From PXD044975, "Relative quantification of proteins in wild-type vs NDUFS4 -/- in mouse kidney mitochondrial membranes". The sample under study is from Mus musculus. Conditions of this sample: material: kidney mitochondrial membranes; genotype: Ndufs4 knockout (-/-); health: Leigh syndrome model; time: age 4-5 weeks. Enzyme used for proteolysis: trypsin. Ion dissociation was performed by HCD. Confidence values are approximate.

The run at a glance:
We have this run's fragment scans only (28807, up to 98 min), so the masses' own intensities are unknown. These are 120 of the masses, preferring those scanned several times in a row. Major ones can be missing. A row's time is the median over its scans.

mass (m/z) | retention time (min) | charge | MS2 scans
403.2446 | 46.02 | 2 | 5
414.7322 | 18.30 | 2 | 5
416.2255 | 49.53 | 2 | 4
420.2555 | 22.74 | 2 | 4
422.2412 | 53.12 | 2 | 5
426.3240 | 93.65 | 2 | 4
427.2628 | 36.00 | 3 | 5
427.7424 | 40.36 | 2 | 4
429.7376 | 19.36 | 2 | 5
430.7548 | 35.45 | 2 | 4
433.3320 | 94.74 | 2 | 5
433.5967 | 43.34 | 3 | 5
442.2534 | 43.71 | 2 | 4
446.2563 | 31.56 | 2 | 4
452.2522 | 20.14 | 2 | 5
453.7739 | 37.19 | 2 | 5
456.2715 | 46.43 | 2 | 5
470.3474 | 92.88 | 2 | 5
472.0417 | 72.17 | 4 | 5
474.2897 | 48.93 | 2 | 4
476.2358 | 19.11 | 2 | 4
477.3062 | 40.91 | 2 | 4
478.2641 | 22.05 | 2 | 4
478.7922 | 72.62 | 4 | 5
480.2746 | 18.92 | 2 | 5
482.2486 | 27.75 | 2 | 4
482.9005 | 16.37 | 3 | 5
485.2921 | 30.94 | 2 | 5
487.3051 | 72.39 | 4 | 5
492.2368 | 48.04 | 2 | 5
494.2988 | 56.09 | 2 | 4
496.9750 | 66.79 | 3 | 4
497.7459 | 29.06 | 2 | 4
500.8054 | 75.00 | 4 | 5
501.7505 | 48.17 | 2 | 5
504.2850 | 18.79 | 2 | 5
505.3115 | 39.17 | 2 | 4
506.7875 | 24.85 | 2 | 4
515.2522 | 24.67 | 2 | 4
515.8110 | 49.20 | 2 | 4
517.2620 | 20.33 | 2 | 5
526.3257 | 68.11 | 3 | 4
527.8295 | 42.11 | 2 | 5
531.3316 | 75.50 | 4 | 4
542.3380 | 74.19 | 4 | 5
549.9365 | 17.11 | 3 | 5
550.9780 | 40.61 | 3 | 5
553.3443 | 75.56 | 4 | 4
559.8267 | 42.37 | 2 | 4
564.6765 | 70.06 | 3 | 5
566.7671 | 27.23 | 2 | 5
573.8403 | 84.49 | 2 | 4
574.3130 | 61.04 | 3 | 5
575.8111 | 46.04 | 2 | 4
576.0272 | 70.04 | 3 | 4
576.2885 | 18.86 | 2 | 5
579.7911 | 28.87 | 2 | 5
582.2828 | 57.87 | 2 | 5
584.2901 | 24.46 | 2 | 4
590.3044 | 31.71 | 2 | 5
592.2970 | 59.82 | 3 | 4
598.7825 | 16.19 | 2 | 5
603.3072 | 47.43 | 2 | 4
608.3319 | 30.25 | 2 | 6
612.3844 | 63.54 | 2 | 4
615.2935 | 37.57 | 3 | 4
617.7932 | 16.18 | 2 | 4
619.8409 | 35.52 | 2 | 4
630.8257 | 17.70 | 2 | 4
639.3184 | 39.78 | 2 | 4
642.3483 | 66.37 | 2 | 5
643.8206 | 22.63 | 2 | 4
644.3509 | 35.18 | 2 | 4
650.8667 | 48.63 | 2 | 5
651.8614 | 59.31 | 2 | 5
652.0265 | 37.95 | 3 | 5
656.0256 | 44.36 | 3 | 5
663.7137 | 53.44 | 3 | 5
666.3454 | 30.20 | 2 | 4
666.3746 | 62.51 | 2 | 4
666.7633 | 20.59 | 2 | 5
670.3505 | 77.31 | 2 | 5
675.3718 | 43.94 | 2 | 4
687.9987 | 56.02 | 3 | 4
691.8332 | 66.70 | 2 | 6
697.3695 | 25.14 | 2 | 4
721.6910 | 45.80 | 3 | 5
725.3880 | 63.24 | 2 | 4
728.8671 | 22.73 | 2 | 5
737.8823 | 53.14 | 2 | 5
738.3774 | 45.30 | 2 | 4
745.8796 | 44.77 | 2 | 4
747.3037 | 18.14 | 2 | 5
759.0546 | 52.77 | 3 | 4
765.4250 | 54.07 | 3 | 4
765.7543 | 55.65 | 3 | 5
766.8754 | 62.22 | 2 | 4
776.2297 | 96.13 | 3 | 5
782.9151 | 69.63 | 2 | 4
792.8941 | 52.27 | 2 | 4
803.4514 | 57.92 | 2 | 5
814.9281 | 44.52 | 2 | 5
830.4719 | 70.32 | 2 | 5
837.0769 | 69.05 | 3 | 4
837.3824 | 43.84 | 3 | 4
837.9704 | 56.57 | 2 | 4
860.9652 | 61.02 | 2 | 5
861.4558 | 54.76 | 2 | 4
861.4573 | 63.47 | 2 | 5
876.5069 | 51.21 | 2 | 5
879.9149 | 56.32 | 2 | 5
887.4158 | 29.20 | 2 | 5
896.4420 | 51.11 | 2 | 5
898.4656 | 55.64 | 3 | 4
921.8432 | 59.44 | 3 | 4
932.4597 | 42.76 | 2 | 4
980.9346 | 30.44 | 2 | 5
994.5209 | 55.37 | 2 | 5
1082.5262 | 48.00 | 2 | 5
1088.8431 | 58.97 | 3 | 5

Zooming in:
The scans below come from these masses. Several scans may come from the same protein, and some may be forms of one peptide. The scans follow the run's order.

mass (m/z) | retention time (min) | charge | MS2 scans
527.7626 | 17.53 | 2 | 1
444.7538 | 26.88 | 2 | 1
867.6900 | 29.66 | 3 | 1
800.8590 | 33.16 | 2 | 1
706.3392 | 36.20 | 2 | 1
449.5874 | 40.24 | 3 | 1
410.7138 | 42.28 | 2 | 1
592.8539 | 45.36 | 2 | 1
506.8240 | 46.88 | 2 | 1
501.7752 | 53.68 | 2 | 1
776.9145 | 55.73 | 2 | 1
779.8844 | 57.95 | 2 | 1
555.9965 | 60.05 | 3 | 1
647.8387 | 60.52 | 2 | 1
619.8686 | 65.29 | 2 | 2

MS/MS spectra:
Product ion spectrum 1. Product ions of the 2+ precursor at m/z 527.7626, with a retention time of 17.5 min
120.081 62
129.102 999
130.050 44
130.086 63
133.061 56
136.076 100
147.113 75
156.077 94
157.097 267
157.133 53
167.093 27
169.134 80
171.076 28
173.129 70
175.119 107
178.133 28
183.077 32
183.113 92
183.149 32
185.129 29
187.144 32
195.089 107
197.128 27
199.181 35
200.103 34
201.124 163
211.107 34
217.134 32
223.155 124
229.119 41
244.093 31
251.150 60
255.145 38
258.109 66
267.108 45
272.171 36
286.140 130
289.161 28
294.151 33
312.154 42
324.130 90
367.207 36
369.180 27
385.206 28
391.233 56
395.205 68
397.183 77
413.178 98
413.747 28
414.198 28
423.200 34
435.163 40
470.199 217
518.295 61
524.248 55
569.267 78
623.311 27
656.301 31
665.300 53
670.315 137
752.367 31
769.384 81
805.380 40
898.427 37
Peptide matches:
- GVEVTVGHEQ (prob. 0.99)
Source protein: Glutamine amidotransferase-like class 1 domain-containing protein 3, mitochondrial (Gatd3, Q9D172)
Assigned peaks: 413.178 -> y3 +HEQ; 470.199 -> y4 +G; 569.267 -> y5 +V; 670.315 -> y6 +T; 769.384 -> y7 +V; 898.427 -> y8 +E; 157.097 -> b2 +GV; 286.140 -> b3 +E; 385.206 -> b4 +V; 130.050 -> y1-NH3; 258.109 -> y2-H2O; 129.102 -> a2; 167.093 -> internal-GH-CO; 173.129 -> internal-VT-CO; 183.113 -> internal-VT-H2O; 195.089 -> internal-GH; 201.124 -> internal-VT; 211.107 -> internal-VE-H2O; 229.119 -> internal-VE; 267.108 -> internal-HE; 324.130 -> internal-GHE; 395.205 -> internal-TVGH; 423.200 -> internal-VGHE

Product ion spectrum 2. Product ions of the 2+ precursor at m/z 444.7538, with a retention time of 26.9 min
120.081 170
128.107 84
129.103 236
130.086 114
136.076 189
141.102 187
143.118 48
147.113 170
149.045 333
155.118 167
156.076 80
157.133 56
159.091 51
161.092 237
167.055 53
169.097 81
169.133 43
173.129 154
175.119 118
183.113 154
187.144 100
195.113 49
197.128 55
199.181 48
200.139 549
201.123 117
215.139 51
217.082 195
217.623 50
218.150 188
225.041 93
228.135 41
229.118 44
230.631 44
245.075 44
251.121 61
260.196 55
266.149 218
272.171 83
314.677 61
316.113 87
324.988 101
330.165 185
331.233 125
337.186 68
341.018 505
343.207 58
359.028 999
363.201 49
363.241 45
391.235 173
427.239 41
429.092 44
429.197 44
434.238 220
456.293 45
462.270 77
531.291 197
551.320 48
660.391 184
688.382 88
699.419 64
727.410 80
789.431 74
Peptide matches:
- VTLDEAIK (prob. 0.80)
- something unlisted (prob. 0.20)
Source protein: V-type proton ATPase subunit D (Atp6v1d, P57746), if the peptide is right
Assigned peaks: 147.113 -> y1 +K; 260.196 -> y2 +I; 331.233 -> y3 +A; 688.382 -> y6 +LDE; 789.431 -> y7 +T; 201.123 -> b2 +VT; 129.103 -> y1-H2O; 130.086 -> y1-NH3; 183.113 -> b2-H2O; 173.129 -> a2

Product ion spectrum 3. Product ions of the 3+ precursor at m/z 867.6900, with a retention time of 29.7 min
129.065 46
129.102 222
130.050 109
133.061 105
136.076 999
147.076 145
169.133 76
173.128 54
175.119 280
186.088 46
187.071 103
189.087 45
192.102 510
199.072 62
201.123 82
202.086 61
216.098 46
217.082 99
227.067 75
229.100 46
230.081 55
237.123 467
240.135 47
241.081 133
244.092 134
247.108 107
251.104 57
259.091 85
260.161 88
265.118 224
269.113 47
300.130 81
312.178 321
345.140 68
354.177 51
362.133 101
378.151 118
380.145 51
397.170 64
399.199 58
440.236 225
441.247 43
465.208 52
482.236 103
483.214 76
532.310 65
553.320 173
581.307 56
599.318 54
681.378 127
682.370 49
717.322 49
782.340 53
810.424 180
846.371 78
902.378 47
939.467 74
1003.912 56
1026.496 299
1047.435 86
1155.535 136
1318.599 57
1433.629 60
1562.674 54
Peptide matches:
- YTDQSGEEEEDYESEEQLQHR (prob. 0.99)
Source protein: Ubiquinone biosynthesis protein COQ9, mitochondrial (Coq9, Q8K1Z0)
Assigned peaks: 175.119 -> y1 +R; 312.178 -> y2 +H; 440.236 -> y3 +Q; 553.320 -> y4 +L; 681.378 -> y5 +Q; 810.424 -> y6 +E; 939.467 -> y7 +E; 1026.496 -> y8 +S; 1155.535 -> y9 +E; 1318.599 -> y10 +Y; 1433.629 -> y11 +D; 717.322 -> y11++; 1562.674 -> y12 +E; 1003.912 -> y16++; 1047.435 -> y17++ +S; 265.118 -> b2 +YT; 380.145 -> b3 +D; 247.108 -> b2-H2O; 362.133 -> b3-H2O; 237.123 -> a2; 187.071 -> internal-GE; 189.087 -> internal-TD-CO; 199.072 -> internal-TD-H2O; 216.098 -> internal-QS; 217.082 -> internal-TD; 241.081 -> internal-EE-H2O; 244.092 -> internal-DQ; 259.091 -> internal-EE; 345.140 -> internal-TDQ; 136.076 -> Imm-Y

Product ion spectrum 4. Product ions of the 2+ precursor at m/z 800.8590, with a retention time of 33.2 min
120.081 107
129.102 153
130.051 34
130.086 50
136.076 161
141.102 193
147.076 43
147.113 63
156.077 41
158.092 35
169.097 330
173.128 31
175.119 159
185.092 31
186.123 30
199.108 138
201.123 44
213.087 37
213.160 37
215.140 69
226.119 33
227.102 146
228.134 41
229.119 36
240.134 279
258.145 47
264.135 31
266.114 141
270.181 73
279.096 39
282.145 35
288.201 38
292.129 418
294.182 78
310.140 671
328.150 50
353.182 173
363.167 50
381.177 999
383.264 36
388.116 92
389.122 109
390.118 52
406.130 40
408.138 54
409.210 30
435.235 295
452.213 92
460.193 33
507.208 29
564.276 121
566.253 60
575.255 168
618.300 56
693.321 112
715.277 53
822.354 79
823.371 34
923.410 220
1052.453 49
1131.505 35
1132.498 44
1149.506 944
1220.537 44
Peptide matches:
- [Gln->pyro-Glu]-QTPAAPETEEEPYR (prob. 0.99)
Source protein: Metaxin-1 (Mtx1, P47802)
Assigned peaks: 175.119 -> y1 +R; 435.235 -> y3 +PY; 564.276 -> y4 +E; 693.321 -> y5 +E; 822.354 -> y6 +E; 923.410 -> y7 +T; 1052.453 -> y8 +E; 1149.506 -> y9 +P; 575.255 -> y9++; 1220.537 -> y10 +A; 213.087 -> b2 +[Gln->pyro-Glu]-QT; 310.140 -> b3 +P; 381.177 -> b4 +A; 452.213 -> b5 +A; 158.092 -> y1-NH3; 1131.505 -> y9-H2O; 566.253 -> y9-H2O++; 292.129 -> b3-H2O; 363.167 -> b4-H2O; 185.092 -> a2; 282.145 -> a3; 353.182 -> a4; 141.102 -> internal-PA-CO; 169.097 -> internal-PA; 199.108 -> internal-TP; 227.102 -> internal-PE; 240.134 -> internal-PAA; 328.150 -> internal-PET; 715.277 -> internal-PETEEE; 136.076 -> Imm-Y

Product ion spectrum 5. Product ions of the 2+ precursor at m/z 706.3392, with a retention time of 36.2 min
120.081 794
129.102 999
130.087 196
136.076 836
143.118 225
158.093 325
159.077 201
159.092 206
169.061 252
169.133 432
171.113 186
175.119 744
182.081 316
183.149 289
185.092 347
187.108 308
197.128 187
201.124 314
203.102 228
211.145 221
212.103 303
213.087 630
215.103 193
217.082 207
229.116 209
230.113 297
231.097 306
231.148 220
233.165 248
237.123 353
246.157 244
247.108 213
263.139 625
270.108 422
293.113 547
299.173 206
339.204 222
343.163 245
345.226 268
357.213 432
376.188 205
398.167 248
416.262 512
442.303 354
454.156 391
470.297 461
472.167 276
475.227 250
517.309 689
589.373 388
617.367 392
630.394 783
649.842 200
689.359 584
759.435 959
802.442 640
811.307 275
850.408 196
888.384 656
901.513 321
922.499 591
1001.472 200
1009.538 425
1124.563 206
Peptide matches:
- EGTDSYELTGLAR (prob. 0.99)
Source protein: V-type proton ATPase subunit D (Atp6v1d, P57746)
Assigned peaks: 175.119 -> y1 +R; 246.157 -> y2 +A; 416.262 -> y4 +GL; 517.309 -> y5 +T; 630.394 -> y6 +L; 759.435 -> y7 +E; 922.499 -> y8 +Y; 1009.538 -> y9 +S; 1124.563 -> y10 +D; 158.093 -> y1-NH3; 169.061 -> b2-H2O; 270.108 -> b3-H2O; 472.167 -> b5-H2O; 159.077 -> a2; 136.076 -> Imm-Y

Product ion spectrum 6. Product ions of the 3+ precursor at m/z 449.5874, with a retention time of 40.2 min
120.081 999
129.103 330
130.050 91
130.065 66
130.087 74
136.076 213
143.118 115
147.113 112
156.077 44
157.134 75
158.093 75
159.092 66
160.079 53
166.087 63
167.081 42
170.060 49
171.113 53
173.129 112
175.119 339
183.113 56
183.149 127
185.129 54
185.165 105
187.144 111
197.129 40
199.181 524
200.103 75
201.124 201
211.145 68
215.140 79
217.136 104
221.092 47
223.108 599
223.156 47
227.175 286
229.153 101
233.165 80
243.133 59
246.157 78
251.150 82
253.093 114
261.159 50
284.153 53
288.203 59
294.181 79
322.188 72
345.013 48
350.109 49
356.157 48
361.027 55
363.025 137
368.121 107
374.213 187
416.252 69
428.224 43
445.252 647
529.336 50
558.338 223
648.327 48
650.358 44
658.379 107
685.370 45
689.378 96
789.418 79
Peptide matches:
- KTSVLEMIAQAR (prob. 0.99)
Source protein: Dynamin-like GTPase OPA1, mitochondrial (Opa1, P58281)
Assigned peaks: 175.119 -> y1 +R; 246.157 -> y2 +A; 374.213 -> y3 +Q; 445.252 -> y4 +A; 558.338 -> y5 +I; 689.378 -> y6 +M; 416.252 -> b4; 529.336 -> b5 +L; 658.379 -> b6 +E; 789.418 -> b7 +M; 158.093 -> y1-NH3; 428.224 -> y4-NH3

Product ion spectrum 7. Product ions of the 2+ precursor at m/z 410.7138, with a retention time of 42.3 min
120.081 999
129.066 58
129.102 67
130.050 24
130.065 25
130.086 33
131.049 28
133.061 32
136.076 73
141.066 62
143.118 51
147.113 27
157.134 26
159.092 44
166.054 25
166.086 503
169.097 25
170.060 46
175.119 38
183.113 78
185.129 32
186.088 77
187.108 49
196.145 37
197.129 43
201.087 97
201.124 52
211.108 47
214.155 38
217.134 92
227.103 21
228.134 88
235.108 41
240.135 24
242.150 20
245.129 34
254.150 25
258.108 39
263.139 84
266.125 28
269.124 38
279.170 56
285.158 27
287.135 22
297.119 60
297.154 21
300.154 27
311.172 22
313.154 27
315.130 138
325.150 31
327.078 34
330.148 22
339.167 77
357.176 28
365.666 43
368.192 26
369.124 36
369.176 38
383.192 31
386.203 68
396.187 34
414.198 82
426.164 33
Peptide matches:
- GGAEVQIF (prob. 0.95)
Source protein: Glutamine amidotransferase-like class 1 domain-containing protein 3, mitochondrial (Gatd3, Q9D172)
Assigned peaks: 166.086 -> y1 +F; 279.170 -> y2 +I; 186.088 -> b3 +GGA; 315.130 -> b4 +E; 414.198 -> b5 +V; 297.119 -> b4-H2O; 396.187 -> b5-H2O; 287.135 -> a4; 386.203 -> a5; 129.066 -> internal-GA; 201.087 -> internal-AE; 214.155 -> internal-QI-CO; 228.134 -> internal-VQ; 242.150 -> internal-QI; 258.108 -> internal-GAE; 300.154 -> internal-AEV; 339.167 -> internal-EVQ-H2O; 357.176 -> internal-EVQ; 120.081 -> Imm-F

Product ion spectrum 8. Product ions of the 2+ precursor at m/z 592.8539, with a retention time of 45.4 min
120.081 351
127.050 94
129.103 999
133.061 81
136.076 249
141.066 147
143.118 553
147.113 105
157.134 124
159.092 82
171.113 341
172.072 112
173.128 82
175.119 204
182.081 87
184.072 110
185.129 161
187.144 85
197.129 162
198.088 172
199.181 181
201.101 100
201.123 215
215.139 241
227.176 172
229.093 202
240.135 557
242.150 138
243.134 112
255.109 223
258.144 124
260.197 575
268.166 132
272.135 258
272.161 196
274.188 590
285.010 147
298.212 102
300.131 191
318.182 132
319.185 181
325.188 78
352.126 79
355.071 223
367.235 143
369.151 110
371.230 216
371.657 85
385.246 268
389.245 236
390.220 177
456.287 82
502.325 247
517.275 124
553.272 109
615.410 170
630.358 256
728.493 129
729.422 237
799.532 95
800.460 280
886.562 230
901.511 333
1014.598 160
Peptide matches:
- AVLTAVLQDVR (prob. 0.99)
Source protein: 3-ketoacyl-CoA thiolase A, peroxisomal (Acaa1a, Q921H8)
Assigned peaks: 175.119 -> y1 +R; 274.188 -> y2 +V; 517.275 -> y4 +QD; 630.358 -> y5 +L; 729.422 -> y6 +V; 800.460 -> y7 +A; 901.511 -> y8 +T; 1014.598 -> y9 +L; 171.113 -> b2 +AV; 385.246 -> b4 +LT; 456.287 -> b5 +A; 367.235 -> b4-H2O; 143.118 -> a2; 272.161 -> internal-TAV

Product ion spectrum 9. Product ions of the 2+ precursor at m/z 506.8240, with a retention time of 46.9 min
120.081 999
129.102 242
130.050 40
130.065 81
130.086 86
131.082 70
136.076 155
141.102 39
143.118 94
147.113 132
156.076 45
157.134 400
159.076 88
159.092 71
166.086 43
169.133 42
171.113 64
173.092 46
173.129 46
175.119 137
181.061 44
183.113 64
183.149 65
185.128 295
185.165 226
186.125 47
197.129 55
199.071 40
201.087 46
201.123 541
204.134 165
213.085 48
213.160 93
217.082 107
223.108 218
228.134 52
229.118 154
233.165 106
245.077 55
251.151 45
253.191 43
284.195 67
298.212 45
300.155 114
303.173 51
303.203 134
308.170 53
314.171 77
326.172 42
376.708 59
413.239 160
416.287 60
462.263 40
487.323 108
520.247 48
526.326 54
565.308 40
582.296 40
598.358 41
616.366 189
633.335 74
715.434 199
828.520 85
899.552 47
Peptide matches:
- LAIVEALVGK (prob. 0.99)
Source protein: Parkinson disease protein 7 homolog (Park7, Q99LX0)
Assigned peaks: 147.113 -> y1 +K; 204.134 -> y2 +G; 303.203 -> y3 +V; 416.287 -> y4 +L; 487.323 -> y5 +A; 616.366 -> y6 +E; 715.434 -> y7 +V; 828.520 -> y8 +I; 899.552 -> y9 +A; 185.128 -> b2 +LA; 298.212 -> b3 +I; 526.326 -> b5 +VE; 129.102 -> y1-H2O; 130.086 -> y1-NH3; 186.125 -> y2-H2O; 598.358 -> y6-H2O; 157.134 -> a2; 284.195 -> internal-AIV; 300.155 -> internal-VEA; 314.171 -> internal-EAL; 413.239 -> internal-AIVE

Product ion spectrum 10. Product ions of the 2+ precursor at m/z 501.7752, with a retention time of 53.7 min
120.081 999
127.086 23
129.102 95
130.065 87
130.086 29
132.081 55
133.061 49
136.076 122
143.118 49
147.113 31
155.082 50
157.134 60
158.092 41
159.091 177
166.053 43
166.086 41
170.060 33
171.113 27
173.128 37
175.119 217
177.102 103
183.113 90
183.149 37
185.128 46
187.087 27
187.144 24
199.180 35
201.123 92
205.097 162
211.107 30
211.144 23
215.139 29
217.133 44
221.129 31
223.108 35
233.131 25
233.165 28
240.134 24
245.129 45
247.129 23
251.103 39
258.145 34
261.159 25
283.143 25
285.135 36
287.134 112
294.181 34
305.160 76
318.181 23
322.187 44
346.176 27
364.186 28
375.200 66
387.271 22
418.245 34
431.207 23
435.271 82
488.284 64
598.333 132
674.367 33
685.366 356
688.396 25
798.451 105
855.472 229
Peptide matches:
- FGLSYLFR (prob. 0.99)
Source protein: Leucine-rich PPR motif-containing protein, mitochondrial (Lrpprc, Q6PB66)
Assigned peaks: 175.119 -> y1 +R; 322.187 -> y2 +F; 435.271 -> y3 +L; 598.333 -> y4 +Y; 685.366 -> y5 +S; 798.451 -> y6 +L; 855.472 -> y7 +G; 205.097 -> b2 +FG; 318.181 -> b3 +L; 158.092 -> y1-NH3; 305.160 -> y2-NH3; 418.245 -> y3-NH3; 187.087 -> b2-H2O; 177.102 -> a2; 143.118 -> internal-GL-CO; 171.113 -> internal-GL; 173.128 -> internal-LS-CO; 183.113 -> internal-LS-H2O; 201.123 -> internal-LS; 223.108 -> internal-SY-CO; 233.165 -> internal-LF-CO; 240.134 -> internal-GLS-H2O; 251.103 -> internal-SY; 258.145 -> internal-GLS; 261.159 -> internal-LF; 346.176 -> internal-LSY-H2O; 364.186 -> internal-LSY; 120.081 -> Imm-F; 136.076 -> Imm-Y

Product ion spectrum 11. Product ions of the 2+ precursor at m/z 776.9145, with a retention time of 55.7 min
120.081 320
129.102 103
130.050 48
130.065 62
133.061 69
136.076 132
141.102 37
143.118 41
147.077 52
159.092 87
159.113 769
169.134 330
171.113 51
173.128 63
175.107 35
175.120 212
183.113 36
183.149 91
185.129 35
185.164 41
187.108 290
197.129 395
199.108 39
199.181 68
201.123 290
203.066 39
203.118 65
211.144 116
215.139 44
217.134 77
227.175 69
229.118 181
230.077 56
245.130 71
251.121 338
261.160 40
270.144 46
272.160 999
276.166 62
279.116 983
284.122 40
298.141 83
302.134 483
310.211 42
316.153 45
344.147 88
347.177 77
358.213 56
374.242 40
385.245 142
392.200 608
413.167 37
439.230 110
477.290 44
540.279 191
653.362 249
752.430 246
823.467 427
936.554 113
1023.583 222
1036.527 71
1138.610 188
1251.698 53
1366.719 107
Peptide matches:
- SVDLDSLAVLTYTR (prob. 0.99)
Source protein: Metaxin-1 (Mtx1, P47802)
Assigned peaks: 175.120 -> y1 +R; 276.166 -> y2 +T; 439.230 -> y3 +Y; 540.279 -> y4 +T; 653.362 -> y5 +L; 752.430 -> y6 +V; 823.467 -> y7 +A; 936.554 -> y8 +L; 1023.583 -> y9 +S; 1138.610 -> y10 +D; 1251.698 -> y11 +L; 1366.719 -> y12 +D; 187.108 -> b2 +SV; 302.134 -> b3 +D; 284.122 -> b3-H2O; 159.113 -> a2; 272.160 -> internal-SLA; 298.141 -> internal-LDS-H2O; 316.153 -> internal-LDS; 344.147 -> internal-DLD; 385.245 -> internal-AVLT; 136.076 -> Imm-Y

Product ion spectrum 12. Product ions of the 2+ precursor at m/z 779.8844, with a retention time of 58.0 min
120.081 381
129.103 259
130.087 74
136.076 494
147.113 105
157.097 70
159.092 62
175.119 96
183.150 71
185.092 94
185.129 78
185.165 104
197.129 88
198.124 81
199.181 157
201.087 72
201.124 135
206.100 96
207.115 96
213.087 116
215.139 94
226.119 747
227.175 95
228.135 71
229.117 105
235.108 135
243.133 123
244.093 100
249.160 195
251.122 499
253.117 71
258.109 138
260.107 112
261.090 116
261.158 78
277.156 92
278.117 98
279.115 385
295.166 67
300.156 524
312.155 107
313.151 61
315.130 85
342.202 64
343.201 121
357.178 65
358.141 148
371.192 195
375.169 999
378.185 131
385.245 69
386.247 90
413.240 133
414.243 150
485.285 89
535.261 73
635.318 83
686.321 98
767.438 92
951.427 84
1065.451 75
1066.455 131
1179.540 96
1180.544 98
Peptide matches:
- GGAEVQIFAPDVPQM (prob. 0.55)
- something unlisted (prob. 0.45)
Source protein: Glutamine amidotransferase-like class 1 domain-containing protein 3, mitochondrial (Gatd3, Q9D172), if the peptide is right
Assigned peaks: 278.117 -> y2 +QM; 375.169 -> y3 +P; 686.321 -> y6 +PDV; 315.130 -> b4; 260.107 -> y2-H2O; 261.090 -> y2-NH3; 358.141 -> y3-NH3; 120.081 -> Imm-F

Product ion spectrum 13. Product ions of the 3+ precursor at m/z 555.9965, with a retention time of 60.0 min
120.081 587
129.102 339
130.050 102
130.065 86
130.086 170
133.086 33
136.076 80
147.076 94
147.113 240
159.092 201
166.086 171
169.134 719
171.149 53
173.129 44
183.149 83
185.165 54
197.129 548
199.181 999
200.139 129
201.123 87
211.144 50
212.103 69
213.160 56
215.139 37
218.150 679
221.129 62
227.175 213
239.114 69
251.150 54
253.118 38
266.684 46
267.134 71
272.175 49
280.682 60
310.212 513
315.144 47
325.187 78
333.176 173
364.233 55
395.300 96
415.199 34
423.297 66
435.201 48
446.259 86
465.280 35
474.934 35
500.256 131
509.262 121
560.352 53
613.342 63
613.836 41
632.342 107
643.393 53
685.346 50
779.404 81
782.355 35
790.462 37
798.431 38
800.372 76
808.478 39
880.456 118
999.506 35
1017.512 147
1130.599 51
Peptide matches:
- LLPVLIHTFWIDAK (prob. 0.99)
Source protein: Metaxin-1 (Mtx1, P47802)
Assigned peaks: 147.113 -> y1 +K; 218.150 -> y2 +A; 333.176 -> y3 +D; 446.259 -> y4 +I; 632.342 -> y5 +W; 779.404 -> y6 +F; 880.456 -> y7 +T; 1017.512 -> y8 +H; 509.262 -> y8++; 1130.599 -> y9 +I; 227.175 -> b2 +LL; 423.297 -> b4 +PV; 129.102 -> y1-H2O; 130.086 -> y1-NH3; 200.139 -> y2-H2O; 201.123 -> y2-NH3; 999.506 -> y8-H2O; 500.256 -> y8-H2O++; 613.342 -> y10-H2O++; 613.836 -> y10-NH3++; 199.181 -> a2; 395.300 -> a4; 169.134 -> internal-PV-CO; 183.149 -> internal-LP-CO; 185.165 -> internal-VL-CO; 197.129 -> internal-PV; 211.144 -> internal-LP; 213.160 -> internal-VL; 239.114 -> internal-HT; 251.150 -> internal-IH; 310.212 -> internal-LPV; 364.233 -> internal-LIH; 415.199 -> internal-WID; 435.201 -> internal-TFW; 465.280 -> internal-LIHT; 560.352 -> internal-PVLIH; 120.081 -> Imm-F; 159.092 -> Imm-W

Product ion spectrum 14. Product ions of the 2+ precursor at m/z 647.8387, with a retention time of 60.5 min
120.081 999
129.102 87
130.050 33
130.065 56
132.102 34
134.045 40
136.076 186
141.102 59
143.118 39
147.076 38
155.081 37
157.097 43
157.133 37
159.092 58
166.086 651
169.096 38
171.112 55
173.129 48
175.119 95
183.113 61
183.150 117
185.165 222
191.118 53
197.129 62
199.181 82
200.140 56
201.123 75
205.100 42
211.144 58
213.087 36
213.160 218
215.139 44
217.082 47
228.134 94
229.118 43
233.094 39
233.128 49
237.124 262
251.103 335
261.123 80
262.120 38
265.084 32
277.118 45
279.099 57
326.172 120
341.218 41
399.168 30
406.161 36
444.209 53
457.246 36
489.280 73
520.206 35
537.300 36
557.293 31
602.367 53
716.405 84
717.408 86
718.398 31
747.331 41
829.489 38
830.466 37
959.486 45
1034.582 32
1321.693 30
Peptide matches:
- VLVGANFEEVAF (prob. 0.60)
- something unlisted (prob. 0.40)
Source protein: Protein disulfide-isomerase (P4hb, P09103), if the peptide is right
Assigned peaks: 166.086 -> y1 +F; 237.124 -> y2 +A; 213.160 -> b2 +VL; 959.486 -> b9; 537.300 -> b6-NH3; 185.165 -> a2; 129.102 -> internal-VG-CO; 143.118 -> internal-VA-CO; 157.097 -> internal-VG; 171.112 -> internal-VA; 201.123 -> internal-EV-CO; 228.134 -> internal-VGA; 229.118 -> internal-EV; 262.120 -> internal-NF; 277.118 -> internal-FE; 341.218 -> internal-LVGA; 406.161 -> internal-FEE; 520.206 -> internal-NFEE; 120.081 -> Imm-F

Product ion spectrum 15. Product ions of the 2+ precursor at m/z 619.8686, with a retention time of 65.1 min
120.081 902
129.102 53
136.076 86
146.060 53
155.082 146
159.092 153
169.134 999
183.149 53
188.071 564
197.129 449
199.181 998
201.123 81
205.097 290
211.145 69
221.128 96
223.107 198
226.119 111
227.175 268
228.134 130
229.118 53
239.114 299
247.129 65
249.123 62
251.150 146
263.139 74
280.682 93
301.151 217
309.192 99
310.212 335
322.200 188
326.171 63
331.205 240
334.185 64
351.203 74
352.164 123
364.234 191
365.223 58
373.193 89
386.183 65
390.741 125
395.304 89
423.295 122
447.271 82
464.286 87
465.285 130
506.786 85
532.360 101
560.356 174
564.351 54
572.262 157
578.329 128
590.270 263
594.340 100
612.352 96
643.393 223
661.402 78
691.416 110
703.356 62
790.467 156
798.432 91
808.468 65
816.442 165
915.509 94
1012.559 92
Relative to scan 13, this peptide measures about 427.25 Da lighter. Recurring here: scan 13's b2 and b4. Shifted by that mass: that scan's y5 to 205.097 (y1 here), y6 to 352.164 (y2 here), y8 to 590.270 (y4 here), y9 to 703.356 (y5 here).
Peptide matches:
- LLPVLIHTFW (prob. 0.99)
Source protein: Metaxin-1 (Mtx1, P47802)
Assigned peaks: 205.097 -> y1 +W; 352.164 -> y2 +F; 590.270 -> y4 +HT; 703.356 -> y5 +I; 816.442 -> y6 +L; 915.509 -> y7 +V; 1012.559 -> y8 +P; 506.786 -> y8++; 227.175 -> b2 +LL; 423.295 -> b4 +PV; 572.262 -> y4-H2O; 798.432 -> y6-H2O; 199.181 -> a2; 395.304 -> a4; 310.212 -> internal-LPV; 364.234 -> internal-LIH; 386.183 -> internal-HTF; 465.285 -> internal-LIHT; 560.356 -> internal-PVLIH; 661.402 -> internal-PVLIHT; 120.081 -> Imm-F; 159.092 -> Imm-W

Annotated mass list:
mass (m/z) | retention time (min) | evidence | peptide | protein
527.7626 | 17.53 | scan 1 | GVEVTVGHEQ | Gatd3
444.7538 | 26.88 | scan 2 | VTLDEAIK (uncertain) | Atp6v1d, if the peptide is right
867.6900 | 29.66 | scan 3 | YTDQSGEEEEDYESEEQLQHR | Coq9
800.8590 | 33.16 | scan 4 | [Gln->pyro-Glu]-QTPAAPETEEEPYR | Mtx1
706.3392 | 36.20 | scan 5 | EGTDSYELTGLAR | Atp6v1d
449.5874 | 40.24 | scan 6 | KTSVLEMIAQAR | Opa1
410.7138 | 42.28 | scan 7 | GGAEVQIF | Gatd3
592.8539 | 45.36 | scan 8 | AVLTAVLQDVR | Acaa1a
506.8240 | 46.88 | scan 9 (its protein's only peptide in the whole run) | LAIVEALVGK | Park7 (rests on one peptide)
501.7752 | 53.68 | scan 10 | FGLSYLFR | Lrpprc
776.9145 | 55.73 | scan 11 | SVDLDSLAVLTYTR | Mtx1
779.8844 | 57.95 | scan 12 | GGAEVQIFAPDVPQM (uncertain) | Gatd3, if the peptide is right
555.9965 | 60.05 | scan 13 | LLPVLIHTFWIDAK | Mtx1
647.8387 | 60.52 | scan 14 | VLVGANFEEVAF (uncertain) | P4hb, if the peptide is right
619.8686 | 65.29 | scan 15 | LLPVLIHTFW | Mtx1

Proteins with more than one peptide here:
- Scans 1 and 7: 2 peptides of Glutamine amidotransferase-like class 1 domain-containing protein 3, mitochondrial (Gatd3, Q9D172). These scans cover residues 71-78 and 187-196 of its 266 residues. Scan 12 may belong here too.
- Scans 4, 11, 13 and 15: 4 peptides of Metaxin-1 (Mtx1, P47802). These scans cover residues 18-31, 104-117 and 254-267 of its 317 residues.